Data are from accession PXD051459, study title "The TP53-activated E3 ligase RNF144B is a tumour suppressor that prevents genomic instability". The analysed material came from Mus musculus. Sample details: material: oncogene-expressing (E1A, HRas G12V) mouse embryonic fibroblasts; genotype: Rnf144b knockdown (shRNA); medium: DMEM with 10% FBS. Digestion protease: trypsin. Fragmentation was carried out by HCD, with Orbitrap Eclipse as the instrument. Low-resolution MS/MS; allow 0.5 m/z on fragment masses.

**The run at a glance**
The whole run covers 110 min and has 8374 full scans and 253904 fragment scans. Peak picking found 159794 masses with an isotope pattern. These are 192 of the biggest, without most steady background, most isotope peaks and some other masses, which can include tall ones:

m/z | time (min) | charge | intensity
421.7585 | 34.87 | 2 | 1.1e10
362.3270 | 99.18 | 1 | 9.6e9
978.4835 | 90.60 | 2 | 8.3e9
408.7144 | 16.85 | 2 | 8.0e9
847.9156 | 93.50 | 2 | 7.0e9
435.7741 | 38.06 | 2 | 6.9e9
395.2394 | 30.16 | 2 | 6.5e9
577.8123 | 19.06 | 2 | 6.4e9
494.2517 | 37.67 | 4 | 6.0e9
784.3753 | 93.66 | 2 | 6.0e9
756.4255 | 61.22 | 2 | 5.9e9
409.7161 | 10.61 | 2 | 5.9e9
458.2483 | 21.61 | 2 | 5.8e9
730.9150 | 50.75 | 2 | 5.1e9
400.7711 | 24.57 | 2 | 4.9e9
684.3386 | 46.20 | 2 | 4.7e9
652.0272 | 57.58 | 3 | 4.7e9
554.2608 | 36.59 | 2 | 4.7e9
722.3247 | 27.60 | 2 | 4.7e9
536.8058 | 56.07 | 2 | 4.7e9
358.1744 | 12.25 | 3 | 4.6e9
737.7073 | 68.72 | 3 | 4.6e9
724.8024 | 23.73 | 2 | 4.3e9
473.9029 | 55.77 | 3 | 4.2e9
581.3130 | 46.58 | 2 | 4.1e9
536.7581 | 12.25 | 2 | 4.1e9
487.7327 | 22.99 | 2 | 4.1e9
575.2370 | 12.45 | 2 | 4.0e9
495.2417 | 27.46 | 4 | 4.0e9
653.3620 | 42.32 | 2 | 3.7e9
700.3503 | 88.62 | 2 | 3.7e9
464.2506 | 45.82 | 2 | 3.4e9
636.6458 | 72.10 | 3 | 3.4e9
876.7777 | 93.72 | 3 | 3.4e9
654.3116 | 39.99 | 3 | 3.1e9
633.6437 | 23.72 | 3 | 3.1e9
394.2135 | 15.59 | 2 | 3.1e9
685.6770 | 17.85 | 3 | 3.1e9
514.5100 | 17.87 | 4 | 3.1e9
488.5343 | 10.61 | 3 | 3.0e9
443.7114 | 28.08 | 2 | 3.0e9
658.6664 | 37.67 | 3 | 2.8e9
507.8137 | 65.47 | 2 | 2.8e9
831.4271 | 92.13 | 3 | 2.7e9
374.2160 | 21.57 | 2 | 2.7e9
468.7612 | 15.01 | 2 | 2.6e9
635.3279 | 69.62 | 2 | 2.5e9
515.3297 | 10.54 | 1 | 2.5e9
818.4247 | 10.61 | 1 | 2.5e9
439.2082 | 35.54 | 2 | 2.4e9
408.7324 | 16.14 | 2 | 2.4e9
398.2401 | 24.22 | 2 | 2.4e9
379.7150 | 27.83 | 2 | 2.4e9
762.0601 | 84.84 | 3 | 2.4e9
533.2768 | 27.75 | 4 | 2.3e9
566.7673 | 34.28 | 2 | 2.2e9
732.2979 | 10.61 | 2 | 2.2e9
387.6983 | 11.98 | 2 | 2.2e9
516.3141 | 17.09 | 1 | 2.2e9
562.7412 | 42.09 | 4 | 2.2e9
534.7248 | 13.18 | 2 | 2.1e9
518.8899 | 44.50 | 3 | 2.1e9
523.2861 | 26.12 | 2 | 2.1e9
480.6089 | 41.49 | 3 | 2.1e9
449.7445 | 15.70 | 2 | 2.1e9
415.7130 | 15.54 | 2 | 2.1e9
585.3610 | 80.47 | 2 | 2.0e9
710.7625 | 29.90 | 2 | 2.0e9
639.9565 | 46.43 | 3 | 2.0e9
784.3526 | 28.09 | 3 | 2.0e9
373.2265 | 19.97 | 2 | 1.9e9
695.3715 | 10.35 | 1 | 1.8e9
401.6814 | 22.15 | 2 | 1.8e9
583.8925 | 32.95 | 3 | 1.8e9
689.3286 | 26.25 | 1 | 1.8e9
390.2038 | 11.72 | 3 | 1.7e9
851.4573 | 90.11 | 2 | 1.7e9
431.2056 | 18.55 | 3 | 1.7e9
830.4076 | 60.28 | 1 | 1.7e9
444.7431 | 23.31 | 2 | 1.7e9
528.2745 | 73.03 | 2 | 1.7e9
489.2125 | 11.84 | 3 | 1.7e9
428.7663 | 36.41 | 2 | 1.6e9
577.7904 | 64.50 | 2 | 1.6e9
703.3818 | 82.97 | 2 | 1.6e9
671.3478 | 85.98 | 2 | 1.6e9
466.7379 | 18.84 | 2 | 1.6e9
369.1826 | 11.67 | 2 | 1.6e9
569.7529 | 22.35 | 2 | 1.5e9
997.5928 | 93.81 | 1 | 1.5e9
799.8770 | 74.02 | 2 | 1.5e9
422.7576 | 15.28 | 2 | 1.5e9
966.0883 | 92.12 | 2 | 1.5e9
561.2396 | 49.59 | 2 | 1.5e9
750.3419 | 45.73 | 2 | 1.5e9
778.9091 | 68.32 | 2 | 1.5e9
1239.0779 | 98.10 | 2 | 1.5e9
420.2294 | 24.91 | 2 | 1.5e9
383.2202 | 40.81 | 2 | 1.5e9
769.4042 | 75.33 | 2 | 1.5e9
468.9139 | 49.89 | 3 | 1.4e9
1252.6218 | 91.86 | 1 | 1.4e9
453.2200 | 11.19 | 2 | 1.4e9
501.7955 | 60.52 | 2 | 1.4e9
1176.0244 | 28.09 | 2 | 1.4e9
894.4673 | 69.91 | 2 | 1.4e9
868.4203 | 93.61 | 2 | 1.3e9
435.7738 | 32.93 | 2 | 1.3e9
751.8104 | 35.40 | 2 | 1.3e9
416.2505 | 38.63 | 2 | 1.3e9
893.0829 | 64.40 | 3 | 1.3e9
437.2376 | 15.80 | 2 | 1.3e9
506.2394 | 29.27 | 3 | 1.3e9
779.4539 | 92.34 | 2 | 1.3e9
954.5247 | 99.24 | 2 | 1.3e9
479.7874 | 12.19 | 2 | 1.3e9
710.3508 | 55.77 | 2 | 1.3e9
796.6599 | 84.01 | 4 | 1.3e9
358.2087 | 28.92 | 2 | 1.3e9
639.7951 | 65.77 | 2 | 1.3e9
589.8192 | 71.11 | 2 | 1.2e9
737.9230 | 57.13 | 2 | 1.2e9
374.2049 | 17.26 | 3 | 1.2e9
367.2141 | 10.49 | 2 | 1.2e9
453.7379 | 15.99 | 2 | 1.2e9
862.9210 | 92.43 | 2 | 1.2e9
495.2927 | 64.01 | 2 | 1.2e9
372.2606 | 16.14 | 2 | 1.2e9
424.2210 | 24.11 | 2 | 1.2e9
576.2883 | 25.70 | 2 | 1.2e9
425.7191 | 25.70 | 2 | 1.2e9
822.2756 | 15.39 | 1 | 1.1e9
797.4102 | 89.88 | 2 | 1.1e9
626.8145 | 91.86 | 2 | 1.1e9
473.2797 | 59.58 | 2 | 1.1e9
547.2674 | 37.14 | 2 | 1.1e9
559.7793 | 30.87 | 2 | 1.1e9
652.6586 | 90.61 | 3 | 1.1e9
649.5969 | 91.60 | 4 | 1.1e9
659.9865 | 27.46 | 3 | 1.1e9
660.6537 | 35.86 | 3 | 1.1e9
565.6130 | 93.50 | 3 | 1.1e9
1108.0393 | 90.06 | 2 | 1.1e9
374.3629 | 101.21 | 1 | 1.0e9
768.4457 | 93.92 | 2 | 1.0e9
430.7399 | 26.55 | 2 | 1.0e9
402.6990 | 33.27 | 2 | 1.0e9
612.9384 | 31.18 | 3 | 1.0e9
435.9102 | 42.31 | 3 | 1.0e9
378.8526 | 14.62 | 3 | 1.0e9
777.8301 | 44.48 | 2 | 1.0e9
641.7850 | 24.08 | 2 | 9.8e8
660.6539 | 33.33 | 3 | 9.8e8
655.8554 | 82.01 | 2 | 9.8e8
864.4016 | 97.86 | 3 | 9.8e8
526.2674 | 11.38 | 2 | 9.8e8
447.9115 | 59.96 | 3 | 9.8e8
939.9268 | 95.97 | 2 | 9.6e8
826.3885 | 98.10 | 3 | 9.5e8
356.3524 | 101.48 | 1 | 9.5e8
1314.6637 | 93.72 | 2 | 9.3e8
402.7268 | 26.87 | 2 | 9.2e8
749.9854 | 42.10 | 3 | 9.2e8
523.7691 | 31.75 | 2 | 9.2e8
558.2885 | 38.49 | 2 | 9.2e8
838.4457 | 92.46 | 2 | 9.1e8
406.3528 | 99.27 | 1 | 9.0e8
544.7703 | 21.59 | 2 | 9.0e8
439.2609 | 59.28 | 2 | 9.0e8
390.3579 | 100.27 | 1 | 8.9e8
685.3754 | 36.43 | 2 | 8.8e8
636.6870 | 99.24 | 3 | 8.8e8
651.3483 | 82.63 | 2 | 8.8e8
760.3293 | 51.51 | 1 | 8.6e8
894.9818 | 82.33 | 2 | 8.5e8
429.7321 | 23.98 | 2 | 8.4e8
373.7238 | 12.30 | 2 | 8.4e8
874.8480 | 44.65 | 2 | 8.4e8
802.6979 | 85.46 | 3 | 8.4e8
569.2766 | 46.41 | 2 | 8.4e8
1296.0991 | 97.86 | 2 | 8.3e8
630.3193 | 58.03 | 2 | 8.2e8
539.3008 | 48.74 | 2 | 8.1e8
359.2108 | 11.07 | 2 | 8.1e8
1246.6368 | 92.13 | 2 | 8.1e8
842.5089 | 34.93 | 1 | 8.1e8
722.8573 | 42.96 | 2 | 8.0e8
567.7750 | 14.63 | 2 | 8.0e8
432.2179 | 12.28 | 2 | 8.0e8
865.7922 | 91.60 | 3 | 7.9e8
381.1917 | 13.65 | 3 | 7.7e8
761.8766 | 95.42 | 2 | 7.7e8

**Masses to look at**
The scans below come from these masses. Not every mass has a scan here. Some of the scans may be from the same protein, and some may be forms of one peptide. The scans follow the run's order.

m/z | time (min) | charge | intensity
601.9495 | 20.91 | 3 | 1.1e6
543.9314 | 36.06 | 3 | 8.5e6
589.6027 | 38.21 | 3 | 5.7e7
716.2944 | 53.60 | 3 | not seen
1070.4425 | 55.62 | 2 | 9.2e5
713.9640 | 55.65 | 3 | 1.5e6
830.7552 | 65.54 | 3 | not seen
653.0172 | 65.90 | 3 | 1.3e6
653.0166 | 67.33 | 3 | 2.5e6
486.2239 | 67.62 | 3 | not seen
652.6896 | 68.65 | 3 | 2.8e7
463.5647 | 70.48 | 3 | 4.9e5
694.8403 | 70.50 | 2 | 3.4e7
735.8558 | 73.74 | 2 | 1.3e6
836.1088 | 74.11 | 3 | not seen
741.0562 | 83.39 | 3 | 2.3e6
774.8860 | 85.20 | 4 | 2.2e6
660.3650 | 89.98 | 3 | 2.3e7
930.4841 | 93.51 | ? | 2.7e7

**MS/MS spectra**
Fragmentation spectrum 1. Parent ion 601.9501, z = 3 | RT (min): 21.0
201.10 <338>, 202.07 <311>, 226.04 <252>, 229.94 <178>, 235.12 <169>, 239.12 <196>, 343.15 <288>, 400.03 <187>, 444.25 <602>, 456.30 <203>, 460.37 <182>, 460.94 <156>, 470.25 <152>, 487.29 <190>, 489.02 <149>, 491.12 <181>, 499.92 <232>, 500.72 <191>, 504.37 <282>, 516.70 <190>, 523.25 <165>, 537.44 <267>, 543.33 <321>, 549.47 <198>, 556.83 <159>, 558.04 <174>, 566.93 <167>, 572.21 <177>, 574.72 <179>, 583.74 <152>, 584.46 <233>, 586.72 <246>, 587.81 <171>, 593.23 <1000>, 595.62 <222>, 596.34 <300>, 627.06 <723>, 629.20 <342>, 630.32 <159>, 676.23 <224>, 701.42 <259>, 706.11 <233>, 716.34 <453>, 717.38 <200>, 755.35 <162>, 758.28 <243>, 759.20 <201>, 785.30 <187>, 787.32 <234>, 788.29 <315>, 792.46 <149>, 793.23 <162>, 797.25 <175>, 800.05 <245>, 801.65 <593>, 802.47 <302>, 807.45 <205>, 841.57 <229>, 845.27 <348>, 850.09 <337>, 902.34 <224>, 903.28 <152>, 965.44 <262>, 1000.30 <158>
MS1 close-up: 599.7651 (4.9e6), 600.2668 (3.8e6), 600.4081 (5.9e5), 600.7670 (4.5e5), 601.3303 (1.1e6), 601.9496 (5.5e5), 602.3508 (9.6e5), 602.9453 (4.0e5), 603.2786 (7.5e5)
Proposed sequence: EASDLSLSLTGDDGGPNR
How sure: 0.40
Close rivals: something unlisted - 0.60
Peak labels:
201.10 → b2
595.62 → b12²⁺
716.34 → b7
717.38 → b7 M+1
758.28 → b16²⁺
785.30 → b8-H2O
787.32 → y8

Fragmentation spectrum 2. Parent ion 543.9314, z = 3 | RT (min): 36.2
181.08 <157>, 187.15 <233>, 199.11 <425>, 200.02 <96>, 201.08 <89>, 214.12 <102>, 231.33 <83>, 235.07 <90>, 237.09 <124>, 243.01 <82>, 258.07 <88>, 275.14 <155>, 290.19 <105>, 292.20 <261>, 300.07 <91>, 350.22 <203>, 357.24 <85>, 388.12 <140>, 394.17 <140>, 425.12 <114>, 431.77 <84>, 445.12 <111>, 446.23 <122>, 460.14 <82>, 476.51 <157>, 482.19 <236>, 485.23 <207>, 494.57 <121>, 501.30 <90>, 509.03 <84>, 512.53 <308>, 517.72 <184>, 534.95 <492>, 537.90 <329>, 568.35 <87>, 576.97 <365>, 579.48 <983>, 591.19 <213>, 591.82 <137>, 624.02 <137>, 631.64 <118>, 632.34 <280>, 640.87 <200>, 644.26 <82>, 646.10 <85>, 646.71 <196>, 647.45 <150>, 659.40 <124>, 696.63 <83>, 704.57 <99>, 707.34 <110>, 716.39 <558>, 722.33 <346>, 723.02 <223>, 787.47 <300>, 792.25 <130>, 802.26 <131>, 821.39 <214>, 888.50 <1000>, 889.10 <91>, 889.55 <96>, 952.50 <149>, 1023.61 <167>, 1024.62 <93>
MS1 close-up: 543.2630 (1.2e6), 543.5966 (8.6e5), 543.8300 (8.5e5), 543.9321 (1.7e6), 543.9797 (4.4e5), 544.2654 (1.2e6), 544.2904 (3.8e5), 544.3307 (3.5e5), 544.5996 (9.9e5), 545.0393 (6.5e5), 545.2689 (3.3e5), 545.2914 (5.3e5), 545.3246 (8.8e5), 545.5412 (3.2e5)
Proposed sequence: SVYQEAMNQPGHLR
How sure: 0.99
Peak labels:
187.15 → b2
350.22 → b3
425.12 → y3
482.19 → y4 or y12³⁺
512.53 → y9²⁺
537.90 → precursor-H2O³⁺
576.97 → y10²⁺
579.48 → y5
640.87 → y11²⁺
707.34 → y6
722.33 → y12²⁺
821.39 → y7
952.50 → y8
1023.61 → y9
1024.62 → y9 M+1

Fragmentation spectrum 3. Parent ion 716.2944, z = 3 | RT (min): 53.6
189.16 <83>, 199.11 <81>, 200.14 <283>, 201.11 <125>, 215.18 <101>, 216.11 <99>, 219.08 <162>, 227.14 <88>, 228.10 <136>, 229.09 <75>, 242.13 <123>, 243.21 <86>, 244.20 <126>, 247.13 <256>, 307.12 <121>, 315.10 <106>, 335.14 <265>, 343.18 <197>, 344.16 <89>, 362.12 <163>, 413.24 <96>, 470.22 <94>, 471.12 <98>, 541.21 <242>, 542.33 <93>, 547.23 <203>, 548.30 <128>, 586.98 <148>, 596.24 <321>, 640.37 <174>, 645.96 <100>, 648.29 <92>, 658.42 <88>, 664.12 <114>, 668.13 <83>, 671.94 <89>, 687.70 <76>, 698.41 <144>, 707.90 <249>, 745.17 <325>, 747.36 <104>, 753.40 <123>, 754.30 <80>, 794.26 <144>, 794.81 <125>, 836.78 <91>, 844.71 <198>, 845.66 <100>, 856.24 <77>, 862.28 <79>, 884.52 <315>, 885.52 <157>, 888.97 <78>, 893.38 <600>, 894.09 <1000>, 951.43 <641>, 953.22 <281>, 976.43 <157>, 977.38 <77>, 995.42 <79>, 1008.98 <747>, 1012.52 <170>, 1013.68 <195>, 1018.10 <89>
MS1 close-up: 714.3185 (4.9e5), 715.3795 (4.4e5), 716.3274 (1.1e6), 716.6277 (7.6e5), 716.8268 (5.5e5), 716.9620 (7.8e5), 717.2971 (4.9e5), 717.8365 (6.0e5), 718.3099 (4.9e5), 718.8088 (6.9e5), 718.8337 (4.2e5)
Proposed sequence: MDDPTVDWSSERYEEC[+57.0215]K
How sure: 0.99
Peak labels:
219.08 → a2 or y3²⁺
247.13 → b2
307.12 → y2
362.12 → b3
596.24 → y14³⁺
687.70 → y10²⁺
745.17 → y11²⁺
794.81 → y12²⁺
856.24 → b14²⁺
884.52 → y6
885.52 → y6 M+1
893.38 → y14²⁺
995.42 → y7-H2O
1013.68 → y7

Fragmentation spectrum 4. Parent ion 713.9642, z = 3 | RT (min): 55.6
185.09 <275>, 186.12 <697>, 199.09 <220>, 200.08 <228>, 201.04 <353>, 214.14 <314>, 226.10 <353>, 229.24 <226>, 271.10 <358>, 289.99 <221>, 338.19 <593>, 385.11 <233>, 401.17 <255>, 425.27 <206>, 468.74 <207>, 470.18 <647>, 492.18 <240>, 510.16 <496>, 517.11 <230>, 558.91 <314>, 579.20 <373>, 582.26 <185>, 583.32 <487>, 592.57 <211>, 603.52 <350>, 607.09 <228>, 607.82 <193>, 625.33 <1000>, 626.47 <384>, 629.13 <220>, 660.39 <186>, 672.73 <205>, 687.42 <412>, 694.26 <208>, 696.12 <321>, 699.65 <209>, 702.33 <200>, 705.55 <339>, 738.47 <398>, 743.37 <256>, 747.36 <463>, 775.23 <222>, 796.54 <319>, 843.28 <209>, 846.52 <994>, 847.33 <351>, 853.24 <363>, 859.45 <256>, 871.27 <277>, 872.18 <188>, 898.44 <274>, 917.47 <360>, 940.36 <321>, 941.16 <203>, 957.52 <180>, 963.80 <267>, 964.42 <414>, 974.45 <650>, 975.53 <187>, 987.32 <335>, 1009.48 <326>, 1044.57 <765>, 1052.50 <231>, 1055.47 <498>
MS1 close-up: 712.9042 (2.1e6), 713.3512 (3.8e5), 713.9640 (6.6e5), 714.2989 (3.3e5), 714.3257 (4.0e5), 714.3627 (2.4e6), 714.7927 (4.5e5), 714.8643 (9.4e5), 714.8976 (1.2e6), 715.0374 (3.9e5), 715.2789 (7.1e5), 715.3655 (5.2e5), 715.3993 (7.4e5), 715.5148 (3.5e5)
Proposed sequence: NVPQEDIC[+57.0215]EDSDIDGDYR
How sure: 0.99
Peak labels:
186.12 → a2
214.14 → b2
338.19 → y2
492.18 → y4-H2O
510.16 → y4
625.33 → y5
626.47 → y5 M+1
672.73 → y11²⁺
738.47 → y6
796.54 → b7
853.24 → y7
940.36 → y8
941.16 → y8 M+1
963.80 → y16²⁺
974.45 → b17-H2O²⁺
1055.47 → y9

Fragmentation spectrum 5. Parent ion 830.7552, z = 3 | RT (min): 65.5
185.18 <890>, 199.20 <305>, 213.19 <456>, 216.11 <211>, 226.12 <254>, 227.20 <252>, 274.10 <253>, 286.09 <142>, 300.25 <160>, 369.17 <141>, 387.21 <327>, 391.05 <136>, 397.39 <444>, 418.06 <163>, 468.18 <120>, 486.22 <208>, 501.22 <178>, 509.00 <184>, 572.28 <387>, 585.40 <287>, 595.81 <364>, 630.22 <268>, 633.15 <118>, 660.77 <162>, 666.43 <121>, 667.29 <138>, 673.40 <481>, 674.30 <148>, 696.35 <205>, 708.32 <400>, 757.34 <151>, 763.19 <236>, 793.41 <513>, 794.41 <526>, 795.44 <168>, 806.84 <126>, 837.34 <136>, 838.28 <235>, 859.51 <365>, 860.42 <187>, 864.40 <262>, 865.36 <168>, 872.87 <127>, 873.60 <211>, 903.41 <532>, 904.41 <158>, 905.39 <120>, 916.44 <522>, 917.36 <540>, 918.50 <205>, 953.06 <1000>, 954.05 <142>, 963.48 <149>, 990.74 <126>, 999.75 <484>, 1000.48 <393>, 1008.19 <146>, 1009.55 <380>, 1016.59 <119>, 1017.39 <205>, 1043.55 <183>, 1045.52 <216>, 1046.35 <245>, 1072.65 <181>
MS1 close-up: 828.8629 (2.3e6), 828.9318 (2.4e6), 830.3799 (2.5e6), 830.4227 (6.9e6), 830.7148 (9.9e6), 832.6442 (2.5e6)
Proposed sequence: AIRC[+57.0215]PFDRQVTDLGDSGVWGLK
How sure: 0.25
Close rivals: VDGTVVGSGSDTDLQSTGREKGPVK selected as M+1 - 0.10; something unlisted - 0.65
Peak labels, taking the likeliest candidate:
185.18 → b2
486.22 → y4-NH3
501.22 → b4
509.00 → b8²⁺
585.40 → y5-NH3
872.87 → b15²⁺
873.60 → y16²⁺
916.44 → b16²⁺
1016.59 → b8

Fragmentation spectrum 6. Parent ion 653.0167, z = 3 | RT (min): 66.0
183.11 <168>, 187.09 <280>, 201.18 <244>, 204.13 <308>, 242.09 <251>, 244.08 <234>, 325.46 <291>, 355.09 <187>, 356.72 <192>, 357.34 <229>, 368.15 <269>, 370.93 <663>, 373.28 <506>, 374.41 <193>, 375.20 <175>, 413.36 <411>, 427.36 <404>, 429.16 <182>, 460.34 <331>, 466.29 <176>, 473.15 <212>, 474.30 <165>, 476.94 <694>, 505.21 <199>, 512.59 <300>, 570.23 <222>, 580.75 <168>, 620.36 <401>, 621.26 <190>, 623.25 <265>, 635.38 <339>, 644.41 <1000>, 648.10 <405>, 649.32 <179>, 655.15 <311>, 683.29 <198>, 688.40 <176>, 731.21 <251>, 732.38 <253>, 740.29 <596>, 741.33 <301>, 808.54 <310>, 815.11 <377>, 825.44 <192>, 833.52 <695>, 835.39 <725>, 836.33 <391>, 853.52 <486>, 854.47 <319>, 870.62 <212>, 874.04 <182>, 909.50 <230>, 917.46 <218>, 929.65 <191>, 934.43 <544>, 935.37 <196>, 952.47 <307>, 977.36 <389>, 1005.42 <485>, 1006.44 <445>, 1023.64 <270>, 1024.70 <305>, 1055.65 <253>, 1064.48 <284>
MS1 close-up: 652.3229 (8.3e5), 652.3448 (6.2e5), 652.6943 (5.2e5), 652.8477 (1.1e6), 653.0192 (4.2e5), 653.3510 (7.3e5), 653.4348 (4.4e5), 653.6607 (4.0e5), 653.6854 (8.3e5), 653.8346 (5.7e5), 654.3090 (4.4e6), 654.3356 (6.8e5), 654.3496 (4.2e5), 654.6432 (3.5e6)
Proposed sequence: VRPLNC[+57.0215]IVAVSQN[+0.9840]MGIGK
How sure: 0.95
Peak labels:
187.09 → y2-NH3
204.13 → y2
370.93 → b6²⁺
427.36 → b7²⁺
466.29 → b4
476.94 → b8²⁺
505.21 → y5
512.59 → b9²⁺
620.36 → y6
621.26 → y6 M+1
740.29 → b6
741.33 → b6 M+1
825.44 → a7
835.39 → y8
836.33 → y8 M+1
853.52 → b7
854.47 → b7 M+1
929.65 → y17²⁺
934.43 → y9
935.37 → y9 M+1
952.47 → b8
1005.42 → y10
1023.64 → b9

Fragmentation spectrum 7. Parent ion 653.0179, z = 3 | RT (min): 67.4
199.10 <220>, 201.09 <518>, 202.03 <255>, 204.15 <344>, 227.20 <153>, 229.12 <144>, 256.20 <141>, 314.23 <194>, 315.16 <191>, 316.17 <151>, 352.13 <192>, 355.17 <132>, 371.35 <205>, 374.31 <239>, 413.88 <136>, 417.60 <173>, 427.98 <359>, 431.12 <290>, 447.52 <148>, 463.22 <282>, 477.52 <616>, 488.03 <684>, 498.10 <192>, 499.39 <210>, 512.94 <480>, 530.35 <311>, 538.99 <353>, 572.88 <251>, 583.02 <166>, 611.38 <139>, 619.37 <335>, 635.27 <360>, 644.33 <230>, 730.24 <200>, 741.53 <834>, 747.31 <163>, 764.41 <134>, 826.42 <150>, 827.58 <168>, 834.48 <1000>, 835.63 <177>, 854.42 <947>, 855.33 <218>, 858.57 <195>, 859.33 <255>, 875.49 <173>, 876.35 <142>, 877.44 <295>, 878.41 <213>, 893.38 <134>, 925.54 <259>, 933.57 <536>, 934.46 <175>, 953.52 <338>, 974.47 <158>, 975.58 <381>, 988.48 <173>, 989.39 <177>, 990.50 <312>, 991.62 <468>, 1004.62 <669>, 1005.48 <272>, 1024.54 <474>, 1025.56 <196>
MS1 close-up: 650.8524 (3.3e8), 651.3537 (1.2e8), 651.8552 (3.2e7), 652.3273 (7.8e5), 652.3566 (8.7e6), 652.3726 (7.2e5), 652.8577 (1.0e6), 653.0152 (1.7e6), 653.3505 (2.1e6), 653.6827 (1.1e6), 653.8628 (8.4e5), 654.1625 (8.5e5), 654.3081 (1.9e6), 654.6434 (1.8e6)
Same precursor as scan 6. A modification may sit on another residue here, which would move the fragments between the two sites. The peaks in common include scan 6's b6²⁺, b9²⁺ and y2.
Proposed sequence: VRPLN[+0.9840]C[+57.0215]IVAVSQNMGIGK
How sure: 0.90
Peak labels:
204.15 → y2
256.20 → b2
371.35 → b6²⁺
374.31 → y4
427.98 → b7²⁺
477.52 → b8²⁺
512.94 → b9²⁺
619.37 → y6
741.53 → b6
747.31 → y7
834.48 → y8
835.63 → y8 M+1
854.42 → b7
855.33 → b7 M+1
877.44 → b16²⁺
925.54 → a8
933.57 → y9
934.46 → y9 M+1
953.52 → b8
1004.62 → y10
1005.48 → y10 M+1
1024.54 → b9
1025.56 → b9 M+1

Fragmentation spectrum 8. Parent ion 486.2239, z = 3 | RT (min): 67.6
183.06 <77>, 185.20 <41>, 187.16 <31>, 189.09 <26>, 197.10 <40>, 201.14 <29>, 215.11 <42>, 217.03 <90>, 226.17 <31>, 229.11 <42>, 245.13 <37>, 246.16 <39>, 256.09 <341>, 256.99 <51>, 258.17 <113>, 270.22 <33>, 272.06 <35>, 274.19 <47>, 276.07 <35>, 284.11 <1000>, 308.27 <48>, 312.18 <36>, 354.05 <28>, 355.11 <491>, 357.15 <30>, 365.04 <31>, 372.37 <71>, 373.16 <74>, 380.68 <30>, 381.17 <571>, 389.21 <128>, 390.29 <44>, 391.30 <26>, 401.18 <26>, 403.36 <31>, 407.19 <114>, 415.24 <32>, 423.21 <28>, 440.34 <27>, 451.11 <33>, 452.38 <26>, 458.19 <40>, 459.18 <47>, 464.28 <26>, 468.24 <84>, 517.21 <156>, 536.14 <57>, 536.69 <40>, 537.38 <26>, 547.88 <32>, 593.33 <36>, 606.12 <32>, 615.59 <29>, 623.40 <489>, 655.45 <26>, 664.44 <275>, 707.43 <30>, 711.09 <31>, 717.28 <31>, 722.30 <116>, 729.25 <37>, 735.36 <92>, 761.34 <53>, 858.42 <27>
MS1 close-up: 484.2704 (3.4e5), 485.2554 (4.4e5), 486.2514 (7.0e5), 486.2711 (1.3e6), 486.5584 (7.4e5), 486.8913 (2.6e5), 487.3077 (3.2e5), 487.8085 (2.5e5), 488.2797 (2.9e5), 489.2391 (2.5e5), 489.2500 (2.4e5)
Proposed sequence: FC[+57.0215]GVEAAVSEMTR
How sure: 0.99
Peak labels:
258.17 → y2-H2O
276.07 → y2
308.27 → b2
365.04 → b3
389.21 → y3-H2O
407.19 → y3
464.28 → b4
517.21 → b10-H2O²⁺ or b10-NH3²⁺
593.33 → b5
623.40 → y5
664.44 → b6
722.30 → y6
735.36 → b7

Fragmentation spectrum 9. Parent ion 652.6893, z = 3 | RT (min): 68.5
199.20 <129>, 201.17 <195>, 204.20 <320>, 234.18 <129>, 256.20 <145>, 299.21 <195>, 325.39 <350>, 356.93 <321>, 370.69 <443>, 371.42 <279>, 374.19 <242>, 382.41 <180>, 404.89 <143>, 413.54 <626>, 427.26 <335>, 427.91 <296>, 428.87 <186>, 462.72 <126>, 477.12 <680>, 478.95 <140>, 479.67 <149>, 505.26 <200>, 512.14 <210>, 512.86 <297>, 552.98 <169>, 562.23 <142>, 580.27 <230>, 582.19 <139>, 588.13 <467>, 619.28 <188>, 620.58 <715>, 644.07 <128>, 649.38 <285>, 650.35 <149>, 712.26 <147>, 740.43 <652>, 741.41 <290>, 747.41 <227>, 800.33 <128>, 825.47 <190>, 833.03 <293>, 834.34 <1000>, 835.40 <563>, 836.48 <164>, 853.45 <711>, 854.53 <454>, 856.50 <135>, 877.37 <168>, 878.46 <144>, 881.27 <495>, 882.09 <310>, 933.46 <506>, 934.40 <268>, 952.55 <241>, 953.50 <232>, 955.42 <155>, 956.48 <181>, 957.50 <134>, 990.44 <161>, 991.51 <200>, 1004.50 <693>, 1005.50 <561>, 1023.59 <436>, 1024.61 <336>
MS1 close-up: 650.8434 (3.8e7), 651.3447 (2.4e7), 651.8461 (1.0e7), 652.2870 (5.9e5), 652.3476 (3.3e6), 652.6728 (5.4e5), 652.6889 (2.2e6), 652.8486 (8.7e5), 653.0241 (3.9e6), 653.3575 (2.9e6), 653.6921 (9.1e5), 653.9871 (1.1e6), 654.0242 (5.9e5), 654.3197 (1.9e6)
Compared with scan 6, the neutral mass is about 0.98 Da lighter. Recurring here: scan 6's b6, b6²⁺, b7, b7²⁺, b8, b9, y2 and y5.
Proposed sequence: VRPLNC[+57.0215]IVAVSQNMGIGK
How sure: 0.99
Peak labels:
204.20 → y2
256.20 → b2
299.21 → y3-H2O
370.69 → b6²⁺
374.19 → y4
427.26 → b7²⁺
505.26 → y5
580.27 → b5
619.28 → y6
740.43 → b6
741.41 → b6 M+1
747.41 → y7
825.47 → a7
834.34 → y8
835.40 → y8 M+1
853.45 → b7
854.53 → b7 M+1
933.46 → y9
934.40 → y9 M+1
952.55 → b8
1004.50 → y10
1005.50 → y10 M+1
1023.59 → b9
1024.61 → b9 M+1

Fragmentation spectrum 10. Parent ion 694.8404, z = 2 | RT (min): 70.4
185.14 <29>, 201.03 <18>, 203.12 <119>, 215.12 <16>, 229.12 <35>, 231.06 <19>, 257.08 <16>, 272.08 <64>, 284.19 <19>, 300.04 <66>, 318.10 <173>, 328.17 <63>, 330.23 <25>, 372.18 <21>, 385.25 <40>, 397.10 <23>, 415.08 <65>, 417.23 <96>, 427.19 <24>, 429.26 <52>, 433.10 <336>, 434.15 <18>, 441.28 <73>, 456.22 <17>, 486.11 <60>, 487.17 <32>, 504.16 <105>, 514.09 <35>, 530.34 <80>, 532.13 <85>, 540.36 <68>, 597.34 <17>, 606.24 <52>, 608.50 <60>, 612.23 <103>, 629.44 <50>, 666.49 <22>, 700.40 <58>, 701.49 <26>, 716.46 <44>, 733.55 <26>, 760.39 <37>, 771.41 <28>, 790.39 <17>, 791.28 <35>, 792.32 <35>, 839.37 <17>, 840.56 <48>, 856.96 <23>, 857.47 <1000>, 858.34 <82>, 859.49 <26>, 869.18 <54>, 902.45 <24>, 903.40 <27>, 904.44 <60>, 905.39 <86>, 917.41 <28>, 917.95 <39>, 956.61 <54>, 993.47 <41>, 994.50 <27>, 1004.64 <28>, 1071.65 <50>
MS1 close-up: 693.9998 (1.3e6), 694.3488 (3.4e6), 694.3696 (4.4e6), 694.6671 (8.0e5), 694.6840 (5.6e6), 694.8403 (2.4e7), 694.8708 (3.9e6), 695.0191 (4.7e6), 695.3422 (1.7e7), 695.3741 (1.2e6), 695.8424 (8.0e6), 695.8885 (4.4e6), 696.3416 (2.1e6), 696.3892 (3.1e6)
Proposed sequence: DSDDVPMVLVGNK
How sure: 0.99
Peak labels:
185.14 → b2-H2O
203.12 → b2
300.04 → b3-H2O
318.10 → b3 or y3
415.08 → b4-H2O
417.23 → y4
429.26 → y8²⁺
433.10 → b4
434.15 → b4 M+1
504.16 → a5
514.09 → b5-H2O
530.34 → y5
532.13 → b5
612.23 → b6-NH3 or y6-NH3
629.44 → y6
857.47 → y8
858.34 → y8 M+1
956.61 → y9

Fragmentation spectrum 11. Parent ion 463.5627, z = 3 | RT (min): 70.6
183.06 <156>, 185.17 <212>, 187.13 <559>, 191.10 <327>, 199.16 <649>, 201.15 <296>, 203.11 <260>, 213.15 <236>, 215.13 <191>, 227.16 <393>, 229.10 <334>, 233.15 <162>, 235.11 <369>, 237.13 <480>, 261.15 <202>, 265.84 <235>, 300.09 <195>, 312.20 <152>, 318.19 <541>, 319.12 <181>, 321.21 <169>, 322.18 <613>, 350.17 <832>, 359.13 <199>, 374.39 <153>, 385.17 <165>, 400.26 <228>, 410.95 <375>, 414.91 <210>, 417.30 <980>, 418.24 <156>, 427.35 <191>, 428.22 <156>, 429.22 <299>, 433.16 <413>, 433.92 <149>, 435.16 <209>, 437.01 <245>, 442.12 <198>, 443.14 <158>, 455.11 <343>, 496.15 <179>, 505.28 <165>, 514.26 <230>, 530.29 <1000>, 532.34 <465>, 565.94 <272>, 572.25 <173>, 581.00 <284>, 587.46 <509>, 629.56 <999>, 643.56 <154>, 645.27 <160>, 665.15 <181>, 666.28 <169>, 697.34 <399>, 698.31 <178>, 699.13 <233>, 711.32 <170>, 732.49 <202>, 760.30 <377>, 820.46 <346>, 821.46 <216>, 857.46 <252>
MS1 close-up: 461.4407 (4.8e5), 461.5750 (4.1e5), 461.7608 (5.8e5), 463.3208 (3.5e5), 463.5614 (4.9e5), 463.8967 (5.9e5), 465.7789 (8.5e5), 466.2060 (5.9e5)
Same neutral mass as scan 10, in a different charge state and at about the same time. The peaks in common include scan 10's b2, b4, b5, y4, y5, y6, y8 and y8²⁺.
Proposed sequence: DSDDVPMVLVGNK
How sure: 0.99
Peak labels:
185.17 → b2-H2O
203.11 → b2
261.15 → y2
265.84 → y5²⁺
300.09 → b3-H2O or y3-H2O
318.19 → y3 or b3
400.26 → y4-NH3
417.30 → y4
418.24 → y4 M+1
429.22 → y8²⁺
433.16 → b4
514.26 → b5-H2O
530.29 → y5
532.34 → b5
629.56 → y6
760.30 → b7 or y7
857.46 → y8

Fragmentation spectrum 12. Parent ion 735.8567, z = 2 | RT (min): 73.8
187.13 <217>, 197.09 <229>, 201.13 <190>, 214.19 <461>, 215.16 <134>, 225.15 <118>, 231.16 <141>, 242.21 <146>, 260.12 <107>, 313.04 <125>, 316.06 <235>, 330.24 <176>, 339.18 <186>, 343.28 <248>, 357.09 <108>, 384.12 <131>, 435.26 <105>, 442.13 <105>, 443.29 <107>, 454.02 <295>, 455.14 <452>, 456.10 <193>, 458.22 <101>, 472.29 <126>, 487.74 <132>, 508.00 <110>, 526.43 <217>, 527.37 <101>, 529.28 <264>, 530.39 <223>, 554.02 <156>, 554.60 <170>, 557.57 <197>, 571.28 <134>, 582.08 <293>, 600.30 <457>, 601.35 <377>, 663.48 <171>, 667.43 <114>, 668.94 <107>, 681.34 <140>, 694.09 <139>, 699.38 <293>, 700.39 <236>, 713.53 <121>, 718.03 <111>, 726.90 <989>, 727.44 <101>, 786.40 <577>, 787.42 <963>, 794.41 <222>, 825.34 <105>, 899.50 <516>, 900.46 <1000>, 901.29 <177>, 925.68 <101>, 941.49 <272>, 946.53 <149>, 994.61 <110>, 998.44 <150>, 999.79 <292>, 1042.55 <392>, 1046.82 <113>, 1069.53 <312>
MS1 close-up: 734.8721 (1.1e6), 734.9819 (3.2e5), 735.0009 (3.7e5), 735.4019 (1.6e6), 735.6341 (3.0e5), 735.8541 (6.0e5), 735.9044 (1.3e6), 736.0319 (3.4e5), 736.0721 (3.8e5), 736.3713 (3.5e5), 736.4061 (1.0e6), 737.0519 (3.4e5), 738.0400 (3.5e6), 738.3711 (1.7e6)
Proposed sequence: GDSAAQFLVFC[+57.0215]QK
How sure: 0.99
Peak labels:
260.12 → b3
313.04 → b4-H2O
384.12 → b5-H2O
435.26 → y3
681.34 → y5
726.90 → precursor-H2O²⁺
794.41 → y6
941.49 → y7
1069.53 → y8

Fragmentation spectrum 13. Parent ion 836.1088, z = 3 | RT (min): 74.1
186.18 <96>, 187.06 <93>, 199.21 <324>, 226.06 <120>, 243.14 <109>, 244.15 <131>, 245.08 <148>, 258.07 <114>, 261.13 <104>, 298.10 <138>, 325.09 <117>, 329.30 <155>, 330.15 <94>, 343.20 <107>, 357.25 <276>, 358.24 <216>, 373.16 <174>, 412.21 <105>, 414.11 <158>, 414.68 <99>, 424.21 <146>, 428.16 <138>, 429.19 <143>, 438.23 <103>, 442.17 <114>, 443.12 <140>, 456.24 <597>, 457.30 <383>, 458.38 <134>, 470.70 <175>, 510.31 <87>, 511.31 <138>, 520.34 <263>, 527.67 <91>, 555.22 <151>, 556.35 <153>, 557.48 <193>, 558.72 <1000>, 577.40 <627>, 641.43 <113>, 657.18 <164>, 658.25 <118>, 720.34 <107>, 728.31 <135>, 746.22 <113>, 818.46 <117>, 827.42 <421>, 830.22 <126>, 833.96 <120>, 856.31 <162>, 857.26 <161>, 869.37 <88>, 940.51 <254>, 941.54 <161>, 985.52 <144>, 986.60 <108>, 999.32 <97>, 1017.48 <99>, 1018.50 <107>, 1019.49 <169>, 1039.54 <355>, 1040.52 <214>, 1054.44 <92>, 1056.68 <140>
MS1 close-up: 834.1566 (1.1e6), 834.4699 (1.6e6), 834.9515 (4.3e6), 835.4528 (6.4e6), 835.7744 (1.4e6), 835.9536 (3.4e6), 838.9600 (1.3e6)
Proposed sequence: IRDTPEDIVLEAPASGLAFHPTR selected as M+1
How sure: 0.99
Peak labels:
329.30 → y5²⁺
357.25 → a3
373.16 → y3
470.70 → b8²⁺
510.31 → y4
520.34 → b9²⁺
577.40 → y11²⁺
641.43 → b11²⁺
728.31 → y6
827.42 → b7
940.51 → b8
941.54 → b8 M+1
985.52 → y9
986.60 → y9 M+1
1039.54 → b9
1040.52 → b9 M+1
1056.68 → y10

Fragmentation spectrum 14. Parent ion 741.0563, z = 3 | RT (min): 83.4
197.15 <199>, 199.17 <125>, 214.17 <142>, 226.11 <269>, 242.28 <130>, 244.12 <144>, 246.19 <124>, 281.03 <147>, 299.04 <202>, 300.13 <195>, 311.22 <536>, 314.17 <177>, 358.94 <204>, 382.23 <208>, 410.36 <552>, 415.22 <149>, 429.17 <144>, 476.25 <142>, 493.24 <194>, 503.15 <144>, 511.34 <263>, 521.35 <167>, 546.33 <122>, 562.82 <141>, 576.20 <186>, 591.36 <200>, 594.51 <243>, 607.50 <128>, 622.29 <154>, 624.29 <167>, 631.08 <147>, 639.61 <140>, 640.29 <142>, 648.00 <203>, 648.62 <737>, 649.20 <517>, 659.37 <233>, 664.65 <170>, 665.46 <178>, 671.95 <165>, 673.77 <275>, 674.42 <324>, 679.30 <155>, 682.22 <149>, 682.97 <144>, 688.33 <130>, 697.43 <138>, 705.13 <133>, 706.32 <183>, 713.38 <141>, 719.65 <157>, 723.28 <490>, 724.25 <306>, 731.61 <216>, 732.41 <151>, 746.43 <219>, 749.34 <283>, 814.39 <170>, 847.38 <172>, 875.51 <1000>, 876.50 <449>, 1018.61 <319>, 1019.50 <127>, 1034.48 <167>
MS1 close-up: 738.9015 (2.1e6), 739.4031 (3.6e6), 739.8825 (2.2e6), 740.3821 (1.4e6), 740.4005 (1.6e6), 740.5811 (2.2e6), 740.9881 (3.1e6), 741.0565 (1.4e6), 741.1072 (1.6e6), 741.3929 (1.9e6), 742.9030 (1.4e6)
Proposed sequence: RFELLSEPQSGDLTSVALMK
How sure: 0.90
Peak labels:
415.22 → b3-H2O
546.33 → b4
594.51 → b10²⁺
648.62 → y6
659.37 → b5
673.77 → y13²⁺
746.43 → b6
749.34 → y7
875.51 → b7
876.50 → b7 M+1
1034.48 → y10

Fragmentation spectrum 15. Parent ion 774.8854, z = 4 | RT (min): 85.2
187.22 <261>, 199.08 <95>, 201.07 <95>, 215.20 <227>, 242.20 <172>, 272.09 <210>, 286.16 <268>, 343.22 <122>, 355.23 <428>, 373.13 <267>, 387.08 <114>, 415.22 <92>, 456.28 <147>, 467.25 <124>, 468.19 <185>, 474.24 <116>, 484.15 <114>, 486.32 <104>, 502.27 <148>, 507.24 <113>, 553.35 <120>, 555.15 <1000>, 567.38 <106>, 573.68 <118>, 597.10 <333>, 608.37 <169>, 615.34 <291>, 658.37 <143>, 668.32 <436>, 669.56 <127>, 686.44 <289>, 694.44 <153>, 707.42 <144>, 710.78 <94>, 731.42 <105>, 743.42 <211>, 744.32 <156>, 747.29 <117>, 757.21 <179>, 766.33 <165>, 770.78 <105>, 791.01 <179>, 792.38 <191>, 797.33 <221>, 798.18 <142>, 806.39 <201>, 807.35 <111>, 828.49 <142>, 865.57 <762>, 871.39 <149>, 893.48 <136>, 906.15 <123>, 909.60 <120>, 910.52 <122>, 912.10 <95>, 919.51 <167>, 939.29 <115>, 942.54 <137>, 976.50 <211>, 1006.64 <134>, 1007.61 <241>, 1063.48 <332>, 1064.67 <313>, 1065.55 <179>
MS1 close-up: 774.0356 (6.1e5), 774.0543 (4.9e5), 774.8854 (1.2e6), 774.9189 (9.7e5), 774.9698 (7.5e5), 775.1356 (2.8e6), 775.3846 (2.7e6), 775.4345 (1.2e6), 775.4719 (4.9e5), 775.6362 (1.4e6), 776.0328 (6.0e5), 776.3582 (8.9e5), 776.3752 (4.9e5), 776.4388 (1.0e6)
Proposed sequence: SALTIQ[+0.9840]LIQNHFVDEYDPTIEDSYRK
How sure: 0.50
Close rivals: SALTIQLIQN[+0.9840]HFVDEYDPTIEDSYRK - 0.25; something unlisted - 0.25
Peak labels, taking the likeliest candidate:
272.09 → b3
286.16 → y2-NH3
355.23 → b4-H2O
373.13 → b4
486.32 → b5
553.35 → y4
555.15 → y9²⁺
615.34 → b6
668.32 → y5
797.33 → y6
798.18 → y6 M+1
865.57 → y14²⁺
910.52 → y7
1007.61 → y16²⁺

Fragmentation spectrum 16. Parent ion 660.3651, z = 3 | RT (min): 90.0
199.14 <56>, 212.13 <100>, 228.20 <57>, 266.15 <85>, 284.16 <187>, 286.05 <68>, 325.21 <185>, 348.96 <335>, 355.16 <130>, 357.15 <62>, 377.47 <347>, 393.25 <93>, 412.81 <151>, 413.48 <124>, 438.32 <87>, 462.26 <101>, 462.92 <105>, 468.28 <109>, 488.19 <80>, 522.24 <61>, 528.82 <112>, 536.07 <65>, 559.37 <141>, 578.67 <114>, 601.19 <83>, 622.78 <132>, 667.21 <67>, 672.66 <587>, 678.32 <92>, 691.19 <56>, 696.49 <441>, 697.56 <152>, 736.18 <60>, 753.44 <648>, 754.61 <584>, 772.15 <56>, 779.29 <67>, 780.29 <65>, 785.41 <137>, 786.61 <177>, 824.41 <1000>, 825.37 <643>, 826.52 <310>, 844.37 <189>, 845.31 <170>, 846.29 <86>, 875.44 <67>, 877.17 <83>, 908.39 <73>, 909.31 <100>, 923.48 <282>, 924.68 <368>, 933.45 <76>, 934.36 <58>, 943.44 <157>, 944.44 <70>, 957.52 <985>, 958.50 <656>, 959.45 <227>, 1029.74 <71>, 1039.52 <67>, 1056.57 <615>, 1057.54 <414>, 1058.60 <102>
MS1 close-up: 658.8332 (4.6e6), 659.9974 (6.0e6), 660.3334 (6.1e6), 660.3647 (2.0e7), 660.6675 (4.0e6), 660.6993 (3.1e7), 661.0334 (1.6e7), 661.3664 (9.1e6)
Proposed sequence: IPNIYAIGDVVAGPMLAHK
How sure: 0.99
Peak labels:
266.15 → y2-H2O
284.16 → y2
325.21 → b3
348.96 → y6²⁺
355.16 → y3
377.47 → y7²⁺
412.81 → y8²⁺
438.32 → b4
462.26 → y9²⁺
468.28 → y4
528.82 → b10²⁺
578.67 → b11²⁺
622.78 → y18³⁺
678.32 → y6-H2O
691.19 → b14²⁺
696.49 → y6
697.56 → y6 M+1
753.44 → y7
785.41 → b7
824.41 → y8
825.37 → y8 M+1
923.48 → y9
933.45 → y18²⁺
957.52 → b9
958.50 → b9 M+1
1039.52 → b10-NH3
1056.57 → b10
1057.54 → b10 M+1

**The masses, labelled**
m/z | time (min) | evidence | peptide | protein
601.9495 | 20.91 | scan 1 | EASDLSLSLTGDDGGPNR (only a guess) | Dcaf8, if the peptide is right
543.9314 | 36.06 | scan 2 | SVYQEAMNQPGHLR | Dhfr
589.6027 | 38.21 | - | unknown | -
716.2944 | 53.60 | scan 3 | MDDPTVDWSSERYEEC[+57.0215]K | Gspt2
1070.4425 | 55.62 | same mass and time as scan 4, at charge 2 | NVPQEDIC[+57.0215]EDSDIDGDYR | Kpna4
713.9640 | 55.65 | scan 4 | NVPQEDIC[+57.0215]EDSDIDGDYR | Kpna4
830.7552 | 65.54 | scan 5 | AIRC[+57.0215]PFDRQVTDLGDSGVWGLK (only a guess) | -
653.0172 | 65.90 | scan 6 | VRPLNC[+57.0215]IVAVSQN[+0.9840]MGIGK | Dhfr
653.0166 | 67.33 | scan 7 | VRPLN[+0.9840]C[+57.0215]IVAVSQNMGIGK | Dhfr
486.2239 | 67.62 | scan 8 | FC[+57.0215]GVEAAVSEMTR | Psph
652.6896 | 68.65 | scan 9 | VRPLNC[+57.0215]IVAVSQNMGIGK | Dhfr
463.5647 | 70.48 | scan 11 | DSDDVPMVLVGNK | Hras (or a close relative)
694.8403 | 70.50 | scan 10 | DSDDVPMVLVGNK | Hras (or a close relative)
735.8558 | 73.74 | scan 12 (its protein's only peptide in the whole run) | GDSAAQFLVFC[+57.0215]QK | Nsd2 (rests on one peptide)
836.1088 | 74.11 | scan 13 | IRDTPEDIVLEAPASGLAFHPTR selected as M+1 | Wdr55
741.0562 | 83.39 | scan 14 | RFELLSEPQSGDLTSVALMK | Wdr55
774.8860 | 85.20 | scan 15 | SALTIQ[+0.9840]LIQNHFVDEYDPTIEDSYRK (only a guess) | Hras (or a close relative), if the peptide is right
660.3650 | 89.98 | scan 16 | IPNIYAIGDVVAGPMLAHK | Dld
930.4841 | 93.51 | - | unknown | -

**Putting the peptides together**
- Scans 2, 6, 7 and 9: 2 peptides of Dihydrofolate reductase (Dhfr, P00375). These scans cover residues 2-19 and 120-133 of its 187 residues.
- Scans 13 and 14: 2 peptides of WD repeat-containing protein 55 (Wdr55, Q9CX97). These scans cover residues 29-51 and 202-221 of its 388 residues.